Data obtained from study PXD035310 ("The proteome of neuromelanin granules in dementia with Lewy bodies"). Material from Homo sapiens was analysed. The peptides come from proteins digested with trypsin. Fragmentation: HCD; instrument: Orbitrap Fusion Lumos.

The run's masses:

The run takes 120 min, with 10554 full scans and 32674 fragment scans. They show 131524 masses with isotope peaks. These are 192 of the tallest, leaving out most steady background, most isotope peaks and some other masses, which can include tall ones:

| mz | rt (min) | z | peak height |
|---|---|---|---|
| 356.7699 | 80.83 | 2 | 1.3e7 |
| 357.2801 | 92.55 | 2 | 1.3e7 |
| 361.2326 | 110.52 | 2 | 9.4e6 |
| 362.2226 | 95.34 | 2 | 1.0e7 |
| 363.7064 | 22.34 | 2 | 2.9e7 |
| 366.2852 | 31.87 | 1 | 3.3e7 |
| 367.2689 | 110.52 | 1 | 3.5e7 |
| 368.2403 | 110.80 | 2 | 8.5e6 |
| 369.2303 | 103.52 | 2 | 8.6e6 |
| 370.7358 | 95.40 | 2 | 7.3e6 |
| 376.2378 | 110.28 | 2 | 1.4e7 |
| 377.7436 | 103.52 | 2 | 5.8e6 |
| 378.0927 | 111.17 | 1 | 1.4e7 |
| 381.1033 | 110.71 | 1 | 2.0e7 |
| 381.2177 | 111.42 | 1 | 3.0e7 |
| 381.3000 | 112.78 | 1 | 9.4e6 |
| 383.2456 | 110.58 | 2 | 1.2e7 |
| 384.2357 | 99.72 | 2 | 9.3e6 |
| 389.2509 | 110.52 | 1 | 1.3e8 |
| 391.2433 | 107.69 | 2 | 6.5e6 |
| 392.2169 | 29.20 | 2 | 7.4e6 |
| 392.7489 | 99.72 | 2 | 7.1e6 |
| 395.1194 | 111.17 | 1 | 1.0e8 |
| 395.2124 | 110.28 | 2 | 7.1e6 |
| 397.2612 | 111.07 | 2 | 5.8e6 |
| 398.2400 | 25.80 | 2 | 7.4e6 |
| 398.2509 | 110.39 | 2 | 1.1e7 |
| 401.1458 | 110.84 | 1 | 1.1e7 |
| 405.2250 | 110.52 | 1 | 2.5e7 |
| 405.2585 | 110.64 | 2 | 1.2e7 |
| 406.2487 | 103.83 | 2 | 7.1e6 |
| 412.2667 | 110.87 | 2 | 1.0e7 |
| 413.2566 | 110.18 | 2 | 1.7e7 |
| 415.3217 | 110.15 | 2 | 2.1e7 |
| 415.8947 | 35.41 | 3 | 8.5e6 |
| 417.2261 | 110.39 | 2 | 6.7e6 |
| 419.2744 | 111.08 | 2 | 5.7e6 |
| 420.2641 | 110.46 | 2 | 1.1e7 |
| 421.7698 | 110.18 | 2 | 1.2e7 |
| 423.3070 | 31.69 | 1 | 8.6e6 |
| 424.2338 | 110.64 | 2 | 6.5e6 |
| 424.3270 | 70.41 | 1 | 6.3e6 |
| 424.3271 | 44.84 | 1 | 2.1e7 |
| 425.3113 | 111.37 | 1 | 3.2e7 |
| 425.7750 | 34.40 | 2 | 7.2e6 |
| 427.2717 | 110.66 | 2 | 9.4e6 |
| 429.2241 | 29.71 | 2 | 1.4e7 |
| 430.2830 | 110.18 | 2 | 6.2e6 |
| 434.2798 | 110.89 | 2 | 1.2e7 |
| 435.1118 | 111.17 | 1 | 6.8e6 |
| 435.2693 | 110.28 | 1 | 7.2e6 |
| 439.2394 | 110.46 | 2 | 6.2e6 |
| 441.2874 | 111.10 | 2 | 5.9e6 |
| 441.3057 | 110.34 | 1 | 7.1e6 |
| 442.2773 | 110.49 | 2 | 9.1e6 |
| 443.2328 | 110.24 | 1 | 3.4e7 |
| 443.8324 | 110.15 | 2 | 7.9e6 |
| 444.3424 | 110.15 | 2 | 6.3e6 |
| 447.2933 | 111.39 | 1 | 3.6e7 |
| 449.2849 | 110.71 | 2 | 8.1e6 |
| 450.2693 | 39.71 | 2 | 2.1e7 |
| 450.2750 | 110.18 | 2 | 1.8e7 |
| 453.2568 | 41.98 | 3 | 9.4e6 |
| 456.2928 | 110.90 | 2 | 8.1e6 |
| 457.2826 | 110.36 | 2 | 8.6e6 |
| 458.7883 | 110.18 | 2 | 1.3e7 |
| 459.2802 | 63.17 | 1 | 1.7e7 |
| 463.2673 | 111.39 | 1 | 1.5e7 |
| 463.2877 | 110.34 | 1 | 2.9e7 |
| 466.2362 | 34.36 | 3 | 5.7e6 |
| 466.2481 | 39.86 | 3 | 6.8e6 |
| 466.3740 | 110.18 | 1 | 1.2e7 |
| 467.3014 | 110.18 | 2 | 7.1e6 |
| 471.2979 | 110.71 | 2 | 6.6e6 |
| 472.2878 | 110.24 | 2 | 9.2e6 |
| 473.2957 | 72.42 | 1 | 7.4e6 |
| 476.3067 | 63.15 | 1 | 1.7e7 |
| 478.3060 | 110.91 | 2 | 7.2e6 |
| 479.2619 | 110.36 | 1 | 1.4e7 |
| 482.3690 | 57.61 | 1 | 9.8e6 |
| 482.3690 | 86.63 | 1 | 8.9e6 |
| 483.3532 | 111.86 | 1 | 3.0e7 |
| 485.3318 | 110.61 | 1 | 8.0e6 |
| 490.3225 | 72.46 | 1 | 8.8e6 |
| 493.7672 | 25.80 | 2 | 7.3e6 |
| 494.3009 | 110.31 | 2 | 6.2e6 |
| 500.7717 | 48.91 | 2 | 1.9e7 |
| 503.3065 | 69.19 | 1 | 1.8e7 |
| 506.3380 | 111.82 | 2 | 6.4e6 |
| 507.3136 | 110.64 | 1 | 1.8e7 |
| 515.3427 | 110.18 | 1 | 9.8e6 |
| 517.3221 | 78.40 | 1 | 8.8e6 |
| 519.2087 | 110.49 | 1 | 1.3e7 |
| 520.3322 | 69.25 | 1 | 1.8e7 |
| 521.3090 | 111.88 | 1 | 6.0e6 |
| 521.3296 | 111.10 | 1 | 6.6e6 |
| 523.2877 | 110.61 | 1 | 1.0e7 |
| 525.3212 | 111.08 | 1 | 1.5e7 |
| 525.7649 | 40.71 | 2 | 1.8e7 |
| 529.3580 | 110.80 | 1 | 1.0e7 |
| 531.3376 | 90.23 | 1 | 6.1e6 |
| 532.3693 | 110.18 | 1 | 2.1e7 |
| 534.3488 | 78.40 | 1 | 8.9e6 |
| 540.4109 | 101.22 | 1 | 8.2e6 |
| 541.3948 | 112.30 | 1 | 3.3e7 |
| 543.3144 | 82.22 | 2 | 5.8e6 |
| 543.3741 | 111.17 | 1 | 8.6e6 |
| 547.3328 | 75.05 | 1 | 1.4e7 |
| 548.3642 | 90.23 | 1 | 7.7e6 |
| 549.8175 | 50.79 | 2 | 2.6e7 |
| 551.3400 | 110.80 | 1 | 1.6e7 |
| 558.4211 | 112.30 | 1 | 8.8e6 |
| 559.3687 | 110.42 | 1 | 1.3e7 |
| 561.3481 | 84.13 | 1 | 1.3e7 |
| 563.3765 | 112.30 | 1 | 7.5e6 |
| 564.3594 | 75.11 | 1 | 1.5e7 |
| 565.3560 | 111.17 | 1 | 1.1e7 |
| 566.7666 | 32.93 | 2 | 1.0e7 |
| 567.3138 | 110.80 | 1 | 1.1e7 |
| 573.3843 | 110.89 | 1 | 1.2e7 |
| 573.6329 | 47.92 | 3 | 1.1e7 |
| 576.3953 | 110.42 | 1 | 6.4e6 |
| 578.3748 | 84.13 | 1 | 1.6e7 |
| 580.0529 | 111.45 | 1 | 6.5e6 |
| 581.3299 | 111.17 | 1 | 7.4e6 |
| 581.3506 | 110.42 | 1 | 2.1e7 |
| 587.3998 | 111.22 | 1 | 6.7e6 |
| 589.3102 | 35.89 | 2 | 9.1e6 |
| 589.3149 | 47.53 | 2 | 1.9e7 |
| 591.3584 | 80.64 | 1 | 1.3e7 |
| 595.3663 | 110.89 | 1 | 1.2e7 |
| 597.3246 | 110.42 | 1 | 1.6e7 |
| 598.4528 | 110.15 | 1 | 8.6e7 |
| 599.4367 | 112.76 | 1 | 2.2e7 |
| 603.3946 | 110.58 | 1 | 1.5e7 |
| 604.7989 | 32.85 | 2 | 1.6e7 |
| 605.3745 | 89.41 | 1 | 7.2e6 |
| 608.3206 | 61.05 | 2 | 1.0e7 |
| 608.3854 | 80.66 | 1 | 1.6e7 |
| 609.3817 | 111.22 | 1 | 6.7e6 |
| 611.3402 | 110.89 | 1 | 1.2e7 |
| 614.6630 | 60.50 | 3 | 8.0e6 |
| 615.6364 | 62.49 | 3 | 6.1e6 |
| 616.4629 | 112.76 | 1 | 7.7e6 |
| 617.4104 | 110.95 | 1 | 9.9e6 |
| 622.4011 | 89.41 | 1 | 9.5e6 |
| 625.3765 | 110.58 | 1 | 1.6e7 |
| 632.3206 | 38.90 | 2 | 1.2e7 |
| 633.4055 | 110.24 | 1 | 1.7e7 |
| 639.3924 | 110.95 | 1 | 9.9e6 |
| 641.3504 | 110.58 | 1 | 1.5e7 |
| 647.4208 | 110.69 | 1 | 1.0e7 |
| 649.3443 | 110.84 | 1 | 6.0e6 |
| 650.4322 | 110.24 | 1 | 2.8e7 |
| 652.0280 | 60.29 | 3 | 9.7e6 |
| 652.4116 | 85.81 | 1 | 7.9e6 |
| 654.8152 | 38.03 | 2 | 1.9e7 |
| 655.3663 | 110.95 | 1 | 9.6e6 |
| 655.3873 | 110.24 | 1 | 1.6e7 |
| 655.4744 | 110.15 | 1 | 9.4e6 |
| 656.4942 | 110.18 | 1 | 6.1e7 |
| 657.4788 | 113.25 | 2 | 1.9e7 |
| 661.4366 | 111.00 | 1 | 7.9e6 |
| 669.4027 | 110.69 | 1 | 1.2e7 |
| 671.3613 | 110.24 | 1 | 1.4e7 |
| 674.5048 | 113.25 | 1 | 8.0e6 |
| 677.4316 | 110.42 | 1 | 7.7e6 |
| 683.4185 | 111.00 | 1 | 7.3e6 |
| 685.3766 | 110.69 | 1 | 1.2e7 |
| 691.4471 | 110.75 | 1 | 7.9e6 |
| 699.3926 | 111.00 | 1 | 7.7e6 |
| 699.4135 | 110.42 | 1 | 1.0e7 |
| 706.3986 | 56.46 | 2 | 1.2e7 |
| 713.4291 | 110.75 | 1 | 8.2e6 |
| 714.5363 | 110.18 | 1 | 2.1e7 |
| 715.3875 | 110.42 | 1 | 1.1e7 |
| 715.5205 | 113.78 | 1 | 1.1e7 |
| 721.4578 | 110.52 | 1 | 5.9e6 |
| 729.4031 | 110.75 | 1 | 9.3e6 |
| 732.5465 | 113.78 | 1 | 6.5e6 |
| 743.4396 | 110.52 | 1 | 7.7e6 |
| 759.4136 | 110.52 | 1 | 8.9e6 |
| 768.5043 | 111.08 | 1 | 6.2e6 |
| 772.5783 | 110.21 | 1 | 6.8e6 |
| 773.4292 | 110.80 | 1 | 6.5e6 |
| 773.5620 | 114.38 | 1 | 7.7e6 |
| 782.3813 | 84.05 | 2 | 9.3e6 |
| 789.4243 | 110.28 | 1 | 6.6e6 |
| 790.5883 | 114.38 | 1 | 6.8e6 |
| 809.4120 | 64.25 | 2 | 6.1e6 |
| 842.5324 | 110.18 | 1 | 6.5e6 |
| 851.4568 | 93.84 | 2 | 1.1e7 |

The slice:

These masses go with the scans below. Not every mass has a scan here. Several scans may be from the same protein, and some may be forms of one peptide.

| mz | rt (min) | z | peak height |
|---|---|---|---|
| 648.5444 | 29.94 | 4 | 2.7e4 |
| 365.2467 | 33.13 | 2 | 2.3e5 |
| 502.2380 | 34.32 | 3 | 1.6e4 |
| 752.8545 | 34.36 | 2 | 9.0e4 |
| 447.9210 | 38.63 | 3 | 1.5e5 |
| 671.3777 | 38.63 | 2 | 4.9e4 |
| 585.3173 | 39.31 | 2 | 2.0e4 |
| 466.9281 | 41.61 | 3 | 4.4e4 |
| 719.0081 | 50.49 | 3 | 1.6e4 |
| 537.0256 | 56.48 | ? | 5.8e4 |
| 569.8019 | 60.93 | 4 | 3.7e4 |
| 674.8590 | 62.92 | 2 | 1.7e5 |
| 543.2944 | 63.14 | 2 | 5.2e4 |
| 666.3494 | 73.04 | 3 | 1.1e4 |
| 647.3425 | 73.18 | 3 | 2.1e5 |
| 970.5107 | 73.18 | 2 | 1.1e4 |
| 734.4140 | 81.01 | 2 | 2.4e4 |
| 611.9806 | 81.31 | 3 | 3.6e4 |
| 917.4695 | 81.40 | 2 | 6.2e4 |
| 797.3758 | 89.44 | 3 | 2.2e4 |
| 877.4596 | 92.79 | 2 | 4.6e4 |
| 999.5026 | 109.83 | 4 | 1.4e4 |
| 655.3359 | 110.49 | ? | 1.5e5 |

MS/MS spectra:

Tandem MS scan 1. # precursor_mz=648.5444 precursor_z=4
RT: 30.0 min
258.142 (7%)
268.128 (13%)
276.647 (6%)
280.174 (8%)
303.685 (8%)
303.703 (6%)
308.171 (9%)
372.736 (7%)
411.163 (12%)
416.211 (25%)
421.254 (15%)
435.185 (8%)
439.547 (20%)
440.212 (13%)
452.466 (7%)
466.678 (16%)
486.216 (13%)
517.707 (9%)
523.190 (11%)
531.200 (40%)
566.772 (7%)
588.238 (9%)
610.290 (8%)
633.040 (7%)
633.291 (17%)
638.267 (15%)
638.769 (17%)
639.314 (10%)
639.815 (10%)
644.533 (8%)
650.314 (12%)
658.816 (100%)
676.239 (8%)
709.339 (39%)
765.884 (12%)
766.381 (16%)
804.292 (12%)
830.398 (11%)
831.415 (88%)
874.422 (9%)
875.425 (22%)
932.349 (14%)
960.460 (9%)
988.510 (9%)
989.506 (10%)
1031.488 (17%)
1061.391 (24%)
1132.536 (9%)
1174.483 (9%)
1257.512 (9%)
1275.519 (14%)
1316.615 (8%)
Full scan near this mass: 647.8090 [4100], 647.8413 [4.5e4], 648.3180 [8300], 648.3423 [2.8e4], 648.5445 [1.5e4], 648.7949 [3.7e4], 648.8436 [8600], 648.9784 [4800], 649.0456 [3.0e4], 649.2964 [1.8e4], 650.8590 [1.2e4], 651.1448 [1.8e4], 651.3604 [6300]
Peak labels: 831.415 -> y7, 416.211 -> y7²⁺, 960.460 -> y8, 1031.488 -> y9, 1132.536 -> y10, 566.772 -> y10²⁺, 610.290 -> y11²⁺, 1316.615 -> y12, 658.816 -> y12²⁺, 439.547 -> y12³⁺, 709.339 -> y13²⁺, 765.884 -> y14²⁺, 830.398 -> y15²⁺, 639.314 -> y17³⁺, 676.239 -> b5, 804.292 -> b6, 932.349 -> b7, 466.678 -> b7²⁺, 1061.391 -> b8, 531.200 -> b8²⁺, 1174.483 -> b9, 1275.519 -> b10, 638.267 -> b10²⁺, 258.142 -> y2-H2O, 1257.512 -> b10-H2O, 486.216 -> PSTAE internal, 638.769 -> b10²⁺+i, 766.381 -> y14²⁺+i
Leading candidate: M[Oxidation]EFHDQQELTPSTAEPSDQKEK - 0.99
Source protein: Microtubule-associated protein 2 (MAP2, P11137)

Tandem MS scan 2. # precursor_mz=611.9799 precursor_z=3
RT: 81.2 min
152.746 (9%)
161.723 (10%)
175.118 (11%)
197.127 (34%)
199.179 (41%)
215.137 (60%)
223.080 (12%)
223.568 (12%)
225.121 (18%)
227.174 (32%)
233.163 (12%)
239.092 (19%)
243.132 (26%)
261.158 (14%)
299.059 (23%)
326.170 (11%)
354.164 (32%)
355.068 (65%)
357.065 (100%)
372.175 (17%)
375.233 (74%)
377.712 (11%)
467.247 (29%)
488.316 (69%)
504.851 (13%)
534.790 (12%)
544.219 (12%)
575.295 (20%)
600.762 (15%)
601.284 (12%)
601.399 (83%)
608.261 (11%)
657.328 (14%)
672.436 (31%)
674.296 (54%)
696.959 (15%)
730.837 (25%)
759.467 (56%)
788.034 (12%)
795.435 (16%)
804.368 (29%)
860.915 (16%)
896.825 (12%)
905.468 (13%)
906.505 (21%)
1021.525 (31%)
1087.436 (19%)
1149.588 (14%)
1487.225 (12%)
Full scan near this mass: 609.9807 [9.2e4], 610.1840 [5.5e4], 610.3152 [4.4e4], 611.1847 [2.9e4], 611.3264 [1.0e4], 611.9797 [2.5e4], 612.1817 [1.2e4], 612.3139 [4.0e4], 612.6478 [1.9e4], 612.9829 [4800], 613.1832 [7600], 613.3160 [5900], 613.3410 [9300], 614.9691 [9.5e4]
Peak labels: 175.118 -> y1, 375.233 -> y3, 488.316 -> y4, 601.399 -> y5, 672.436 -> y6, 759.467 -> y7, 906.505 -> y8, 1021.525 -> y9, 1149.588 -> y10, 575.295 -> y10²⁺, 243.132 -> b2, 372.175 -> b3, 225.121 -> b2-H2O, 354.164 -> b3-H2O, 467.247 -> b4-H2O, 215.137 -> a2, 199.179 -> LI-CO internal, 227.174 -> LI internal
Leading candidate: EIEIAEQDM[Oxidation]SALISLR - 0.99
Source protein: S-adenosylhomocysteine hydrolase-like protein 1 (AHCYL1, O43865)

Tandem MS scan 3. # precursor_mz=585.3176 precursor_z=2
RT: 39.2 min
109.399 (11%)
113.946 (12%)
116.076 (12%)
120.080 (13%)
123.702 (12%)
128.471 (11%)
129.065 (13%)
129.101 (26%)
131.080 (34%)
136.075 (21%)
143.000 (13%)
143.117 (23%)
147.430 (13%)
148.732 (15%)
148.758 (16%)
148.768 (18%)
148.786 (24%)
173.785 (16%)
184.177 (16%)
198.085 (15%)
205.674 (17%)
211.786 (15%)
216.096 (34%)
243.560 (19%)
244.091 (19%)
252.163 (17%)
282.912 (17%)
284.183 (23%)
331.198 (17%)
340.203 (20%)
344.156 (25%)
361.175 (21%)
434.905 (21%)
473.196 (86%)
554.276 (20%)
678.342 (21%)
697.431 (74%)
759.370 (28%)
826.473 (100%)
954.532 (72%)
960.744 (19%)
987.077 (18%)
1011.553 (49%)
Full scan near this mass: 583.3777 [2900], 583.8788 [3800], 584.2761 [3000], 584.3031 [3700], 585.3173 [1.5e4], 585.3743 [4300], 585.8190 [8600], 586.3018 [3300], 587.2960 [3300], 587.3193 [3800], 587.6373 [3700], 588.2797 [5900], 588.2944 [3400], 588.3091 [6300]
Peak labels: 697.431 -> y6, 826.473 -> y7, 954.532 -> y8, 1011.553 -> y9, 216.096 -> b2, 344.156 -> b3, 473.196 -> b4, 198.085 -> b2-H2O, 131.080 -> a1
Leading candidate: [Carbamidomethyl]-TGQEIPVNVR - 0.40
Source protein: Cytosolic non-specific dipeptidase (CNDP2, Q96KP4), if the peptide is right

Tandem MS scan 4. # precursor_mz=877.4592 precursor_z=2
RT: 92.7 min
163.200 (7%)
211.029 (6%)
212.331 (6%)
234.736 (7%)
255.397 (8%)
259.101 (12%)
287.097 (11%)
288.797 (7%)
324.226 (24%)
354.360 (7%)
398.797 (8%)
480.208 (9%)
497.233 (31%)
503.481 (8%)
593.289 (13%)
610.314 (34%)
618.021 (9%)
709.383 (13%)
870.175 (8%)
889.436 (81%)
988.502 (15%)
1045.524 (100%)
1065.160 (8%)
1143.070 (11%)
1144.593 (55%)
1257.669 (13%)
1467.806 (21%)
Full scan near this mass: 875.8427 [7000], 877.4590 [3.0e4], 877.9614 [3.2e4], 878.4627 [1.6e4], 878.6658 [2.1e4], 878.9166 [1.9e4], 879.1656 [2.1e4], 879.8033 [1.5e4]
Peak labels: 889.436 -> y8, 988.502 -> y9, 1045.524 -> y10, 1144.593 -> y11, 1257.669 -> y12, 1467.806 -> y14, 287.097 -> b2, 497.233 -> b4, 610.314 -> b5, 709.383 -> b6, 480.208 -> b4-NH3, 593.289 -> b5-NH3, 259.101 -> a2, 324.226 -> PLL internal
Leading candidate: [Carbamidomethyl]-NDPLLVGVPASENPFK - 0.20; or ND[Carbamidomethyl]PLLVGVPASENPFK - 0.15
Positional isomers that this scan does not fully resolve.
Source protein: Guanine nucleotide-binding protein G(I)/G(S)/G(O) subunit gamma-7 (GNG7, O60262), if the peptide is right

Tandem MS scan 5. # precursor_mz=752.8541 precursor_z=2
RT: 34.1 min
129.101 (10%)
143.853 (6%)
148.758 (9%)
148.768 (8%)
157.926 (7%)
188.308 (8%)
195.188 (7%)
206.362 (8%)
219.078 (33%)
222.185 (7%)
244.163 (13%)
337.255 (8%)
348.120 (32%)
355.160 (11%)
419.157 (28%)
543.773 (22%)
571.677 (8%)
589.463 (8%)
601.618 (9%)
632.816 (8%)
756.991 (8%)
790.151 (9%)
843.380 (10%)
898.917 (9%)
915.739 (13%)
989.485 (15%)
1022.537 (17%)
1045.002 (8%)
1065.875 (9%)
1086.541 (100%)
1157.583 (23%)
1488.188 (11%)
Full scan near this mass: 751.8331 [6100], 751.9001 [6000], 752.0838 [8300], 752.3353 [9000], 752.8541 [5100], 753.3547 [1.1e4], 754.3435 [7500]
Peak labels: 244.163 -> y2, 989.485 -> y9, 1086.541 -> y10, 543.773 -> y10²⁺, 1157.583 -> y11, 219.078 -> b2, 348.120 -> b3, 419.157 -> b4, 129.101 -> y1-H2O, 1022.537 -> y10-CH4SO, 355.160 -> b4-CH4SO
Leading candidate: M[Oxidation]AEAPPSEAM[Oxidation]TLPK - 0.90
Source protein: Microtubule-associated protein 2 (MAP2, P11137)

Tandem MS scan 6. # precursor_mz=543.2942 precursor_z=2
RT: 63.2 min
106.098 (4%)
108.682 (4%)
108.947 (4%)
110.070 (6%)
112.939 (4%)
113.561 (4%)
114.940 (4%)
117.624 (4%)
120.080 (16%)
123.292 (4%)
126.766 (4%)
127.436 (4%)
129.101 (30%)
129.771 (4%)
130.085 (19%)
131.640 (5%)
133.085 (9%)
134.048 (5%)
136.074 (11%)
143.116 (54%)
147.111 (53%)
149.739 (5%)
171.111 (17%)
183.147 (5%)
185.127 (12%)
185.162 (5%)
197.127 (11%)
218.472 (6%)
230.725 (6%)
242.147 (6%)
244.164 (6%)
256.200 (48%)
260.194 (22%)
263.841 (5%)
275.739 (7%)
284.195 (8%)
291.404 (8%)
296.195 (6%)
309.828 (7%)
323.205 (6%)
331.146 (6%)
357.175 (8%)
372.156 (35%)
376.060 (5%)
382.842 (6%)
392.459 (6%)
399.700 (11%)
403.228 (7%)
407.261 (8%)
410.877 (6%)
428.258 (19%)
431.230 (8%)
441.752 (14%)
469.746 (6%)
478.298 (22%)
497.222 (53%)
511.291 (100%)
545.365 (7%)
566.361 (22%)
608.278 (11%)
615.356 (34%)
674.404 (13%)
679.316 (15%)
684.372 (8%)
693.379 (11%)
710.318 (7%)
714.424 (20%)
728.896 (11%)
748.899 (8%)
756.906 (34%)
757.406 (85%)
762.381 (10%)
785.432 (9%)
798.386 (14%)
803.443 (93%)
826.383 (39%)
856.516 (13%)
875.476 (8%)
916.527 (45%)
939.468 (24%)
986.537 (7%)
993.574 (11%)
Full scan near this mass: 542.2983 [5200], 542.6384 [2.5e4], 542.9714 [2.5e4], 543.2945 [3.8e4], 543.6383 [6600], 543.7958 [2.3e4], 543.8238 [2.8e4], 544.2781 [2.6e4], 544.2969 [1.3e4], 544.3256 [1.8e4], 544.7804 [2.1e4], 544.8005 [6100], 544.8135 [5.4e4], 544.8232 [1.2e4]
Peak labels: 147.111 -> y1, 260.194 -> y2, 407.261 -> y3, 478.298 -> y4, 615.356 -> y5, 714.424 -> y6, 431.230 -> y7²⁺, 372.156 -> b3, 608.278 -> b5, 679.316 -> b6, 826.383 -> b7, 939.468 -> b8, 129.101 -> y1-H2O, 130.085 -> y1-NH3, 762.381 -> b7-CH4SO, 197.127 -> a2, 798.386 -> a7, 511.291 -> precursor-CH4SO²⁺, 110.070 -> immonium H, 120.080 -> immonium F
Leading candidate: [Gln->pyro-Glu]-QLM[Oxidation]VHAFIK - 0.99
Source protein: Dual specificity mitogen-activated protein kinase kinase 1 (MAP2K1, Q02750)

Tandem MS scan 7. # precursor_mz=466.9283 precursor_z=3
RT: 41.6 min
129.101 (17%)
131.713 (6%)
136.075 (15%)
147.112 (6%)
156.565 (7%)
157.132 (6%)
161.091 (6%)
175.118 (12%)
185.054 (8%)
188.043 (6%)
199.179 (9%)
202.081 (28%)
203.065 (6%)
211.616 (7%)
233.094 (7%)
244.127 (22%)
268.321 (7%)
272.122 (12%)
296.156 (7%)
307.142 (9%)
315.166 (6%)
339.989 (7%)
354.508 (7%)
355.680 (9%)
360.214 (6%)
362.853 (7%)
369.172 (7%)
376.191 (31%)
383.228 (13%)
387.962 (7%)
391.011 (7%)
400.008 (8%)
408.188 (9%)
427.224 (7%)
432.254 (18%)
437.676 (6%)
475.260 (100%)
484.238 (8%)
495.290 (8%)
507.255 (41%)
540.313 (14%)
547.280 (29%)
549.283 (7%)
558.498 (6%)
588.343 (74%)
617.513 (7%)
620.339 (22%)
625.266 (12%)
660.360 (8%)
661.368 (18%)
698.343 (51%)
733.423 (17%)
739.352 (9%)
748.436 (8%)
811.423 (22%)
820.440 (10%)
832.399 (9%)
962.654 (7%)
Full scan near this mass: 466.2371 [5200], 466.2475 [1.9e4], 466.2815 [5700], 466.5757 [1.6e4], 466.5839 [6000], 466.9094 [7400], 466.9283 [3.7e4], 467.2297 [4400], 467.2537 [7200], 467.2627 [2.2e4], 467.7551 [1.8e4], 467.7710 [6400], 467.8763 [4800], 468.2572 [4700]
Peak labels: 175.118 -> y1, 376.191 -> y3, 475.260 -> y4, 588.343 -> y5, 272.122 -> b2, 698.343 -> b6, 811.423 -> b7, 244.127 -> a2, 315.166 -> SNI internal, 427.224 -> KPSN internal
Leading candidate: [Carbamidomethyl]-DVKPSNILVNSR - 0.50; or D[Carbamidomethyl]VKPSNILVNSR - 0.15
Positional isomers that this scan does not fully resolve.
Source protein: Dual specificity mitogen-activated protein kinase kinase 1 (MAP2K1, Q02750) (or a close relative), if the peptide is right

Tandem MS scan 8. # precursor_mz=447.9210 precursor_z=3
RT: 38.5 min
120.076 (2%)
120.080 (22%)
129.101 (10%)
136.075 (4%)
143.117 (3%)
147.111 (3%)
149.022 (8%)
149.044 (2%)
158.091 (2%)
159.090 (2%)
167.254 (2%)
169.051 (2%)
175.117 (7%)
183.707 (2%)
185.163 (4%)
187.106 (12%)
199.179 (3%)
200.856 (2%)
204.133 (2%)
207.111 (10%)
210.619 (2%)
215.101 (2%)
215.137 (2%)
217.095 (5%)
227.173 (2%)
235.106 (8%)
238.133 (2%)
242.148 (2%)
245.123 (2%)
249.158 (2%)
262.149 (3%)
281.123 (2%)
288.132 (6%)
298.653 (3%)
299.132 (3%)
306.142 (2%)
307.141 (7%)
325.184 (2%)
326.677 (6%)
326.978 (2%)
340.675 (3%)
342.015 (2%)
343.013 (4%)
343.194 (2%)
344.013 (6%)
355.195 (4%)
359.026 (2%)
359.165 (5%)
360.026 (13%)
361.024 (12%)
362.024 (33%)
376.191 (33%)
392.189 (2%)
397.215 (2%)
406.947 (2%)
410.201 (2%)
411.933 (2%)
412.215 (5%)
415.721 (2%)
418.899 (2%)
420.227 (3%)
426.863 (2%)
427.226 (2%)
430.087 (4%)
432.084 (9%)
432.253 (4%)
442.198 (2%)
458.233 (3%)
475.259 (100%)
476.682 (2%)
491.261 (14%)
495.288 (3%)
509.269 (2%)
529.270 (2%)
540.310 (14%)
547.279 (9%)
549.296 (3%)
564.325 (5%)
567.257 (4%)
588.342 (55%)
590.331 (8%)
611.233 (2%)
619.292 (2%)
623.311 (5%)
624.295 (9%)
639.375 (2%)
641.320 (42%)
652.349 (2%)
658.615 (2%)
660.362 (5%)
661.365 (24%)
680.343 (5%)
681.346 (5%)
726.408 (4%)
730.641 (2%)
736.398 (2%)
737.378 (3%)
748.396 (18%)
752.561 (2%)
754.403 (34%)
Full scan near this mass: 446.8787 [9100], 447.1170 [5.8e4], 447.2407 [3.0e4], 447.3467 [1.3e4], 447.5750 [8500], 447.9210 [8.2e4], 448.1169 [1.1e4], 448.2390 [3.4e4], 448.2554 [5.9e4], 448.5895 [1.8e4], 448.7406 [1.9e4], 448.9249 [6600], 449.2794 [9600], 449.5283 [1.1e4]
Peak labels: 175.117 -> y1, 262.149 -> y2, 376.191 -> y3, 475.259 -> y4, 238.133 -> y4²⁺, 588.342 -> y5, 564.325 -> y10²⁺, 215.101 -> b2, 343.194 -> b3, 641.320 -> b6, 754.403 -> b7, 158.091 -> y1-NH3, 245.123 -> y2-NH3, 359.165 -> y3-NH3, 458.233 -> y4-NH3, 325.184 -> b3-H2O, 509.269 -> b5-H2O, 623.311 -> b6-H2O, 624.295 -> b6-NH3, 736.398 -> b7-H2O, 737.378 -> b7-NH3, 187.106 -> a2, 726.408 -> a7, 199.179 -> IL-CO internal, 227.173 -> IL internal, 281.123 -> PSN-H2O internal, 299.132 -> PSN internal, 412.215 -> PSNI internal, 427.226 -> KPSN internal
Leading candidate: DVKPSNILVNSR - 0.99
Source protein: Dual specificity mitogen-activated protein kinase kinase 1 (MAP2K1, Q02750) (or a close relative)

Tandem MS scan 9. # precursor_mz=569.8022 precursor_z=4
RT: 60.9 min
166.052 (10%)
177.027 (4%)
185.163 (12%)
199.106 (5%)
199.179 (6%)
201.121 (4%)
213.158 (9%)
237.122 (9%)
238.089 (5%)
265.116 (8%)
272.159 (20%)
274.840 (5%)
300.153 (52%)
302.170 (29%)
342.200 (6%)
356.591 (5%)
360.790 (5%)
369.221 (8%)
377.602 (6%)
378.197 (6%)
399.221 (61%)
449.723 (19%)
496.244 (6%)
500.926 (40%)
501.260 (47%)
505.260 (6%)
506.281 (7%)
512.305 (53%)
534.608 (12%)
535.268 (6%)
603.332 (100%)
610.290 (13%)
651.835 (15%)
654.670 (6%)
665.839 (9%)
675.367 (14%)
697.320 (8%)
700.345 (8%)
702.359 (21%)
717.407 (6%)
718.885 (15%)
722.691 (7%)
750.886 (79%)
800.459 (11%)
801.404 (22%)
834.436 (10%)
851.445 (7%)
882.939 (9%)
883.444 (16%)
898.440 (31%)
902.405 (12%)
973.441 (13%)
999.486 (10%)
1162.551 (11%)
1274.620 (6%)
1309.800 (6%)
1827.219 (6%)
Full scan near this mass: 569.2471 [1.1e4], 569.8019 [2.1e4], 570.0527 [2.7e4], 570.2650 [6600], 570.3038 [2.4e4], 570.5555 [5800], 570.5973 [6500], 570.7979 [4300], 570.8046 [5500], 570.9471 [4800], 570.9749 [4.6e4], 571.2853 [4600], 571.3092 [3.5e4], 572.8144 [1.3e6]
Peak labels: 506.281 -> y4, 603.332 -> y5, 302.170 -> y5²⁺, 651.835 -> y11²⁺, 702.359 -> y12²⁺, 750.886 -> y13²⁺, 500.926 -> y13³⁺, 801.404 -> y14²⁺, 534.608 -> y14³⁺, 882.939 -> y15²⁺, 300.153 -> b2, 399.221 -> b3, 512.305 -> b4, 675.367 -> b5, 700.345 -> y6-H2O, 718.885 -> y13-CH4SO²⁺, 272.159 -> a2, 185.163 -> VL-CO internal, 199.106 -> TP internal, 213.158 -> VL internal, 237.122 -> YT-CO internal, 265.116 -> YT internal, 342.200 -> EVL internal, 378.197 -> LYT internal, 505.260 -> EVLY internal, 501.260 -> y13³⁺+i, 883.444 -> y15²⁺+i
Leading candidate: [Carbamidomethyl]-IEVLYTPTAM[Oxidation]IRPDPPHPR - 0.65; or [Carbamidomethyl]-IEVLYTPTAMIRP[Oxidation]DPPHPR - 0.05
Positional isomers that this scan does not fully resolve.
Source protein: Cell adhesion molecule 3 (CADM3, Q8N126), if the peptide is right

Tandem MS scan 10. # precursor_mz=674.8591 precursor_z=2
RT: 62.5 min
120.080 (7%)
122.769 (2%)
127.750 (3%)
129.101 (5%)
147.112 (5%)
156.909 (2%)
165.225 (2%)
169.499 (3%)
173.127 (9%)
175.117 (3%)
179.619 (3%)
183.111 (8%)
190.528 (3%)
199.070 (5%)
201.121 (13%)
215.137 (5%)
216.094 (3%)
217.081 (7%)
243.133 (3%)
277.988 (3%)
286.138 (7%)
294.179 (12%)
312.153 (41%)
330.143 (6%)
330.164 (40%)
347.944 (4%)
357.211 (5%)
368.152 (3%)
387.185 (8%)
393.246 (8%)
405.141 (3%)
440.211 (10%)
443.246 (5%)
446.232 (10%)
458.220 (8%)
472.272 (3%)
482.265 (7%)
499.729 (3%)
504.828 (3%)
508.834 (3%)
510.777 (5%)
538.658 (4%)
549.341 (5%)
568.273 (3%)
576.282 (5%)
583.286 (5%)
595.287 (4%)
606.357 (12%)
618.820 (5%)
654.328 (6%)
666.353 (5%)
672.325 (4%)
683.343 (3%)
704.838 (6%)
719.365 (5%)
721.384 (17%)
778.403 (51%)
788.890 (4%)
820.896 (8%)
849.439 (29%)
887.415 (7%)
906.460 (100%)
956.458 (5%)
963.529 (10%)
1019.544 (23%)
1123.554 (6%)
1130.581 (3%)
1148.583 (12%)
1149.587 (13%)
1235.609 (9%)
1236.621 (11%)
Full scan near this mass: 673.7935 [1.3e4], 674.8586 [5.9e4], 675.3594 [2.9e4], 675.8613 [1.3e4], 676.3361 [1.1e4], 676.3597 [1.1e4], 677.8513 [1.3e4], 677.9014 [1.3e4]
Peak labels: 147.112 -> y1, 294.179 -> y2, 393.246 -> y3, 606.357 -> y6, 721.384 -> y7, 778.403 -> y8, 849.439 -> y9, 906.460 -> y10, 1019.544 -> y11, 1148.583 -> y12, 1235.609 -> y13, 201.121 -> b2, 330.164 -> b3, 443.246 -> b4, 956.458 -> b11, 129.101 -> y1-H2O, 1130.581 -> y12-H2O, 183.111 -> b2-H2O, 312.153 -> b3-H2O, 173.127 -> a2, 199.070 -> SE-H2O internal, 215.137 -> EL-CO internal, 217.081 -> SE internal, 243.133 -> EL internal, 387.185 -> SELG internal, 120.080 -> immonium F, 1149.587 -> y12+i, 1236.621 -> y13+i
Leading candidate: ISELGAGN[Deamidated]GGVVFK - 0.99
Source protein: Dual specificity mitogen-activated protein kinase kinase 1 (MAP2K1, Q02750)

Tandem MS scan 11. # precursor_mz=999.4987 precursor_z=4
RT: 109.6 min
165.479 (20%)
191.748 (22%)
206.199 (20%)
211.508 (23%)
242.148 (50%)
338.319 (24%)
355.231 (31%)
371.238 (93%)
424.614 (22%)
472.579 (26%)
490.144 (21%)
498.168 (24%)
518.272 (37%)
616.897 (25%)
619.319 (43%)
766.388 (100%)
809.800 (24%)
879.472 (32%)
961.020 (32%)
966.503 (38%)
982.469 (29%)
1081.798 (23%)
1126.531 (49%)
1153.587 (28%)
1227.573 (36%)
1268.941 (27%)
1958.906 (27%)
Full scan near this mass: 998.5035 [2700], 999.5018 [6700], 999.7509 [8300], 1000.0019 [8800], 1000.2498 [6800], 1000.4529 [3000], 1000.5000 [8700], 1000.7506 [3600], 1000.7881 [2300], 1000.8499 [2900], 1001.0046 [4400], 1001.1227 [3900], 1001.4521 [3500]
Peak labels: 371.238 -> y3, 518.272 -> y4, 619.319 -> y5, 766.388 -> y6, 879.472 -> y7, 966.503 -> y8, 1126.531 -> y9, 1227.573 -> y10, 242.148 -> b2, 355.231 -> b3
Leading candidate: IQLVTSTPHELSISISNVALADEGEYTC[Carbamidomethyl]SIFTM[Oxidation]PVR - 0.90
Source protein: Cell adhesion molecule 3 (CADM3, Q8N126)

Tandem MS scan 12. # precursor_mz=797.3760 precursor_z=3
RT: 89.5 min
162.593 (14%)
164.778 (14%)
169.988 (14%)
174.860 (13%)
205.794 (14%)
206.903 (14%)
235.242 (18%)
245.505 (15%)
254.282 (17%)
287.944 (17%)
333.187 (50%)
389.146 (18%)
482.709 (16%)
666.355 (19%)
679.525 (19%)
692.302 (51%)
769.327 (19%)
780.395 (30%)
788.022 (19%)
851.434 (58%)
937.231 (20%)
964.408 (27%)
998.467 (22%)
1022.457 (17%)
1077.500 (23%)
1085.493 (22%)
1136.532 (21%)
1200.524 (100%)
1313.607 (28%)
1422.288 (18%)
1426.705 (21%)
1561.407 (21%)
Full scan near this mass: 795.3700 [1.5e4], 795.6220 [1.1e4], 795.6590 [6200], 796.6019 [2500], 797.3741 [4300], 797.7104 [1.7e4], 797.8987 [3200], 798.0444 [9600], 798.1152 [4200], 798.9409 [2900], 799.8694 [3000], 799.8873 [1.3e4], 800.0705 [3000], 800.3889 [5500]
Peak labels: 333.187 -> y3, 666.355 -> y6, 780.395 -> y7, 851.434 -> y8, 998.467 -> y9, 1085.493 -> y10, 1200.524 -> y11, 1313.607 -> y12, 1426.705 -> y13, 389.146 -> b3, 692.302 -> b6, 964.408 -> b9, 1077.500 -> b10, 1136.532 -> y11-CH4SO
Leading candidate: LC[Carbamidomethyl]DFGVSGQLIDSM[Oxidation]ANSFVGTR - 0.99
Source protein: Dual specificity mitogen-activated protein kinase kinase 1 (MAP2K1, Q02750) (or a close relative)

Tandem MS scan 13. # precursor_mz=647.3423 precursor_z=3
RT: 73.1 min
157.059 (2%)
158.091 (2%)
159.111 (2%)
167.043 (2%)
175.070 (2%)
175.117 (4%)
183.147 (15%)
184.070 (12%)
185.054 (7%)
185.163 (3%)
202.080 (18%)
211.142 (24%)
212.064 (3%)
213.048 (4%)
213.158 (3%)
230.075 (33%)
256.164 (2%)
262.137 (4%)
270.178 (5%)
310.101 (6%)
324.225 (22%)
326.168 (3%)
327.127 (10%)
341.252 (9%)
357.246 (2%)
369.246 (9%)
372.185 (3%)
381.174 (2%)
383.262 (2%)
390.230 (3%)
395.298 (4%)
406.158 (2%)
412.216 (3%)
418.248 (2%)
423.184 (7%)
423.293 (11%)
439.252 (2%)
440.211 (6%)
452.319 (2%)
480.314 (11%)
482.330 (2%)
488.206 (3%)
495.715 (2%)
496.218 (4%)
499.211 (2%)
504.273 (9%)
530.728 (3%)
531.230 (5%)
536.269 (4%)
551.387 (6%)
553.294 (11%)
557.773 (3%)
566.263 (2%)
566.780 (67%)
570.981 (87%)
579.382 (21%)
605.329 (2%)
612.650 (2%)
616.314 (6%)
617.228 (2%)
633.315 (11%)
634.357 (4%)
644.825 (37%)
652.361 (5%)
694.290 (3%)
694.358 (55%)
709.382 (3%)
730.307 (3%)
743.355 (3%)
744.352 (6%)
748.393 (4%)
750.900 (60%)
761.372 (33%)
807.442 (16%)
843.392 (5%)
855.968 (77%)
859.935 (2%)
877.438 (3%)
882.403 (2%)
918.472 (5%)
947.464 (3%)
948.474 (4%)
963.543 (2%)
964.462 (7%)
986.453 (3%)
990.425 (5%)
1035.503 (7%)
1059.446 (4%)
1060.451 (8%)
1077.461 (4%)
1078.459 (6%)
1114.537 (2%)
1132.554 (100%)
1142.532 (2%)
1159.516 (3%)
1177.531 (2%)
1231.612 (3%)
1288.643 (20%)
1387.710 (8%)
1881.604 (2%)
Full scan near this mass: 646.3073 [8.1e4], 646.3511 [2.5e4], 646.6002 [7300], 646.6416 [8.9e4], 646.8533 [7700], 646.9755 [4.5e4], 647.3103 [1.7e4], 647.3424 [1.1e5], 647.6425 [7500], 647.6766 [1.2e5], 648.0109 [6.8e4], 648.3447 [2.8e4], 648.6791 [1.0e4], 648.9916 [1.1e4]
Peak labels: 262.137 -> y2, 390.230 -> y3, 748.393 -> y6, 877.438 -> y7, 964.462 -> y8, 1035.503 -> y9, 1132.554 -> y10, 566.780 -> y10²⁺, 1231.612 -> y11, 616.314 -> y11²⁺, 1288.643 -> y12, 644.825 -> y12²⁺, 1387.710 -> y13, 694.358 -> y13²⁺, 750.900 -> y14²⁺, 807.442 -> y15²⁺, 855.968 -> y16²⁺, 570.981 -> y16³⁺, 230.075 -> b2, 327.127 -> b3, 440.211 -> b4, 553.294 -> b5, 652.361 -> b6, 709.382 -> b7, 1114.537 -> y10-H2O, 557.773 -> y10-H2O²⁺, 212.064 -> b2-H2O, 213.048 -> b2-NH3, 310.101 -> b3-NH3, 423.184 -> b4-NH3, 536.269 -> b5-NH3, 202.080 -> a2, 412.216 -> a4, 183.147 -> PL-CO internal, 185.163 -> LV-CO internal, 211.142 -> PL internal, 213.158 -> LV internal, 256.164 -> VGV internal, 270.178 -> LVG internal, 324.225 -> PLL internal, 326.168 -> DPL internal, 369.246 -> LVGV internal, 383.262 -> LLVG internal, 423.293 -> PLLV internal, 439.252 -> DPLL internal, 480.314 -> PLLVG internal, 499.211 -> PASEN internal, 579.382 -> PLLVGV internal
Leading candidate: NDPLLVGVPASENPFKDK - 0.99
Source protein: Guanine nucleotide-binding protein G(I)/G(S)/G(O) subunit gamma-7 (GNG7, O60262)

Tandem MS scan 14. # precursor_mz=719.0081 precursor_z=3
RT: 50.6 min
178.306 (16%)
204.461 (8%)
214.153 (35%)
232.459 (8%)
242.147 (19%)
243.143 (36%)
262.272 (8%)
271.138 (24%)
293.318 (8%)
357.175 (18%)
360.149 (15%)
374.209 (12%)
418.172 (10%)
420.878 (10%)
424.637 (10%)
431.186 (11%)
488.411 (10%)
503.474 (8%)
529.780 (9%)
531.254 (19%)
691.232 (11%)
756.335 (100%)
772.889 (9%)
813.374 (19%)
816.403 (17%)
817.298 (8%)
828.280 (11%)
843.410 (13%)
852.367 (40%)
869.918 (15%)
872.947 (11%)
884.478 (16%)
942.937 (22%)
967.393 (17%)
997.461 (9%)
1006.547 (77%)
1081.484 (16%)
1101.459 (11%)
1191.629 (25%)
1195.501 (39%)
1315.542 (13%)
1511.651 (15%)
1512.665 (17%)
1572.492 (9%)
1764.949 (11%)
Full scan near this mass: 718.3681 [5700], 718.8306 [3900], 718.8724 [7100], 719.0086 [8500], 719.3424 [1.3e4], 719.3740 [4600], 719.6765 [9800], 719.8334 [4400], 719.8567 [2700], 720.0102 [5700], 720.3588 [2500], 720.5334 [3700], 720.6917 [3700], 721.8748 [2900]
Peak labels: 813.374 -> y7, 1315.542 -> y13, 1511.651 -> y15, 756.335 -> y15²⁺, 942.937 -> y18²⁺, 271.138 -> b2, 418.172 -> b3, 531.254 -> b4, 243.143 -> a2, 374.209 -> M[Oxidation]LL internal, 1512.665 -> y15+i
Leading candidate: [Carbamidomethyl]-NVM[Oxidation]LLPVGSADDGAHSQNEK - 0.30
Source protein: Cytosolic non-specific dipeptidase (CNDP2, Q96KP4), if the peptide is right

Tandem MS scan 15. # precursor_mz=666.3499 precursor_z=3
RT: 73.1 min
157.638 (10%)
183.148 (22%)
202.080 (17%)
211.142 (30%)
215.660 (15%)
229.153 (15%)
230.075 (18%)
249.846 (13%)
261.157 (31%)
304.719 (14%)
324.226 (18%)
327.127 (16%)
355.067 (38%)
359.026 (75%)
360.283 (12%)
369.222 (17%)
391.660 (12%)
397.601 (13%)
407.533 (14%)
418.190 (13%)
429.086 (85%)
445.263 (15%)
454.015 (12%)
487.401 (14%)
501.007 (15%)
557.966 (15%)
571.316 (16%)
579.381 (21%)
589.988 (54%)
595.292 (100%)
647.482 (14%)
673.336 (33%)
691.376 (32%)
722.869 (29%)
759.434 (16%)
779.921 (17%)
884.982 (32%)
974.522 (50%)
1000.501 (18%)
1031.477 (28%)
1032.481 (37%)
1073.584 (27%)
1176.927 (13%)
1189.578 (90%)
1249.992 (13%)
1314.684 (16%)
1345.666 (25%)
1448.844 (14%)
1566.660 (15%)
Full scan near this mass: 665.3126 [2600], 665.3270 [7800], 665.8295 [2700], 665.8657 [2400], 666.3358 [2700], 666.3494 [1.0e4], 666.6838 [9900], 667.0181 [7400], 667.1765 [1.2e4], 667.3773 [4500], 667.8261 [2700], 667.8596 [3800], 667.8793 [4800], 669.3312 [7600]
Peak labels: 691.376 -> y5, 1189.578 -> y10, 595.292 -> y10²⁺, 1345.666 -> y12, 673.336 -> y12²⁺, 722.869 -> y13²⁺, 589.988 -> y16³⁺, 230.075 -> b2, 327.127 -> b3, 202.080 -> a2, 324.226 -> PLL internal, 579.381 -> PLLVGV internal
Leading candidate: NDPLLVGVPASENPFK[Carbamidomethyl]DK - 0.20; or NDPLLVGVPASENPFKD[Carbamidomethyl]K - 0.15
Positional isomers that this scan does not fully resolve.
Source protein: Guanine nucleotide-binding protein G(I)/G(S)/G(O) subunit gamma-7 (GNG7, O60262), if the peptide is right

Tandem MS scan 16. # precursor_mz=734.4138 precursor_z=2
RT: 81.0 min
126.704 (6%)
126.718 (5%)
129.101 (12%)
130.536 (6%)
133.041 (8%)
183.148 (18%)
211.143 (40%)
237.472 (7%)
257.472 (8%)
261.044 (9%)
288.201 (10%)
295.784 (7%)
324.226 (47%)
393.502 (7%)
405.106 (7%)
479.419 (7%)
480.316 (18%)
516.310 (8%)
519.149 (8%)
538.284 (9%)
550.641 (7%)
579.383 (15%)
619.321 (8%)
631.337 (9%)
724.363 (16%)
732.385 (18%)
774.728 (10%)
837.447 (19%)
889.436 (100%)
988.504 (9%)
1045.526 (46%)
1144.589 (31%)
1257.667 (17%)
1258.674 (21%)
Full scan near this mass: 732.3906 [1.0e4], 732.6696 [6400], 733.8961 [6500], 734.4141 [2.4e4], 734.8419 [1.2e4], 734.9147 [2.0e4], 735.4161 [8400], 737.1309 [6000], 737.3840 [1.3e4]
Peak labels: 889.436 -> y8, 988.504 -> y9, 1045.526 -> y10, 1144.589 -> y11, 1257.667 -> y12, 211.143 -> b2, 324.226 -> b3, 480.316 -> b5, 579.383 -> b6, 129.101 -> y1-H2O, 183.148 -> a2, 1258.674 -> y12+i
Leading candidate: PLLVGVPASENPFK - 0.90
Source protein: Guanine nucleotide-binding protein G(I)/G(S)/G(O) subunit gamma-7 (GNG7, O60262)

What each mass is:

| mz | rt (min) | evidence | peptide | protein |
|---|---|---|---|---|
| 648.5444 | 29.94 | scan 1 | M[Oxidation]EFHDQQELTPSTAEPSDQKEK | MAP2 |
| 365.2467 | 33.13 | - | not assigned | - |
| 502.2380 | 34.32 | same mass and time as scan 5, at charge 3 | M[Oxidation]AEAPPSEAM[Oxidation]TLPK | MAP2 |
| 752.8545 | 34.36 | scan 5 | M[Oxidation]AEAPPSEAM[Oxidation]TLPK | MAP2 |
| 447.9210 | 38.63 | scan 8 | DVKPSNILVNSR | MAP2K1 (or a close relative) |
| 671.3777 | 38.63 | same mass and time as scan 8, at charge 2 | DVKPSNILVNSR | MAP2K1 (or a close relative) |
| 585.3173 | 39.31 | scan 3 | [Carbamidomethyl]-TGQEIPVNVR (only a guess) | CNDP2, if the peptide is right |
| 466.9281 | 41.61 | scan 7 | [Carbamidomethyl]-DVKPSNILVNSR (uncertain) | MAP2K1 (or a close relative), if the peptide is right |
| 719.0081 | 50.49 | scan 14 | [Carbamidomethyl]-NVM[Oxidation]LLPVGSADDGAHSQNEK (only a guess) | CNDP2, if the peptide is right |
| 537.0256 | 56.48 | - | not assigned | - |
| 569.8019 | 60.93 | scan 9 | [Carbamidomethyl]-IEVLYTPTAM[Oxidation]IRPDPPHPR (uncertain) | CADM3, if the peptide is right |
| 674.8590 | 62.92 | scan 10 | ISELGAGN[Deamidated]GGVVFK | MAP2K1 |
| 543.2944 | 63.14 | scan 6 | [Gln->pyro-Glu]-QLM[Oxidation]VHAFIK | MAP2K1 |
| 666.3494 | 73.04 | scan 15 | NDPLLVGVPASENPFK[Carbamidomethyl]DK (only a guess) | GNG7, if the peptide is right |
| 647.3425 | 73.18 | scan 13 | NDPLLVGVPASENPFKDK | GNG7 |
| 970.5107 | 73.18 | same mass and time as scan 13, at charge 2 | NDPLLVGVPASENPFKDK | GNG7 |
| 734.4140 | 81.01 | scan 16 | PLLVGVPASENPFK | GNG7 |
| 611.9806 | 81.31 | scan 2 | EIEIAEQDM[Oxidation]SALISLR | AHCYL1 |
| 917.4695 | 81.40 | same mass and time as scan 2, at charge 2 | EIEIAEQDM[Oxidation]SALISLR | AHCYL1 |
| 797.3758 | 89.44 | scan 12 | LC[Carbamidomethyl]DFGVSGQLIDSM[Oxidation]ANSFVGTR | MAP2K1 (or a close relative) |
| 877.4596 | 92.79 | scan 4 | [Carbamidomethyl]-NDPLLVGVPASENPFK (only a guess) | GNG7, if the peptide is right |
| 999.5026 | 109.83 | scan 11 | IQLVTSTPHELSISISNVALADEGEYTC[Carbamidomethyl]SIFTM[Oxidation]PVR | CADM3 |
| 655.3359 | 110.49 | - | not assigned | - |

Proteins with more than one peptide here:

- Scans 1 and 5: 2 peptides of Microtubule-associated protein 2 (MAP2, P11137). These scans cover residues 159-180 and 379-392 of its 1827 residues.
- Scans 6, 8, 10 and 12: 4 peptides of Dual specificity mitogen-activated protein kinase kinase 1 (MAP2K1, Q02750). These scans cover residues 71-84, 190-201, 206-227 and 354-362 of its 393 residues. 2 of the peptides could also come from a close relative. Scan 7 may belong here too.
- Scans 13 and 16: 2 peptides of Guanine nucleotide-binding protein G(I)/G(S)/G(O) subunit gamma-7 (GNG7, O60262). These scans cover residues 45-62 of its 68 residues. Scans 4 and 15 may belong here too.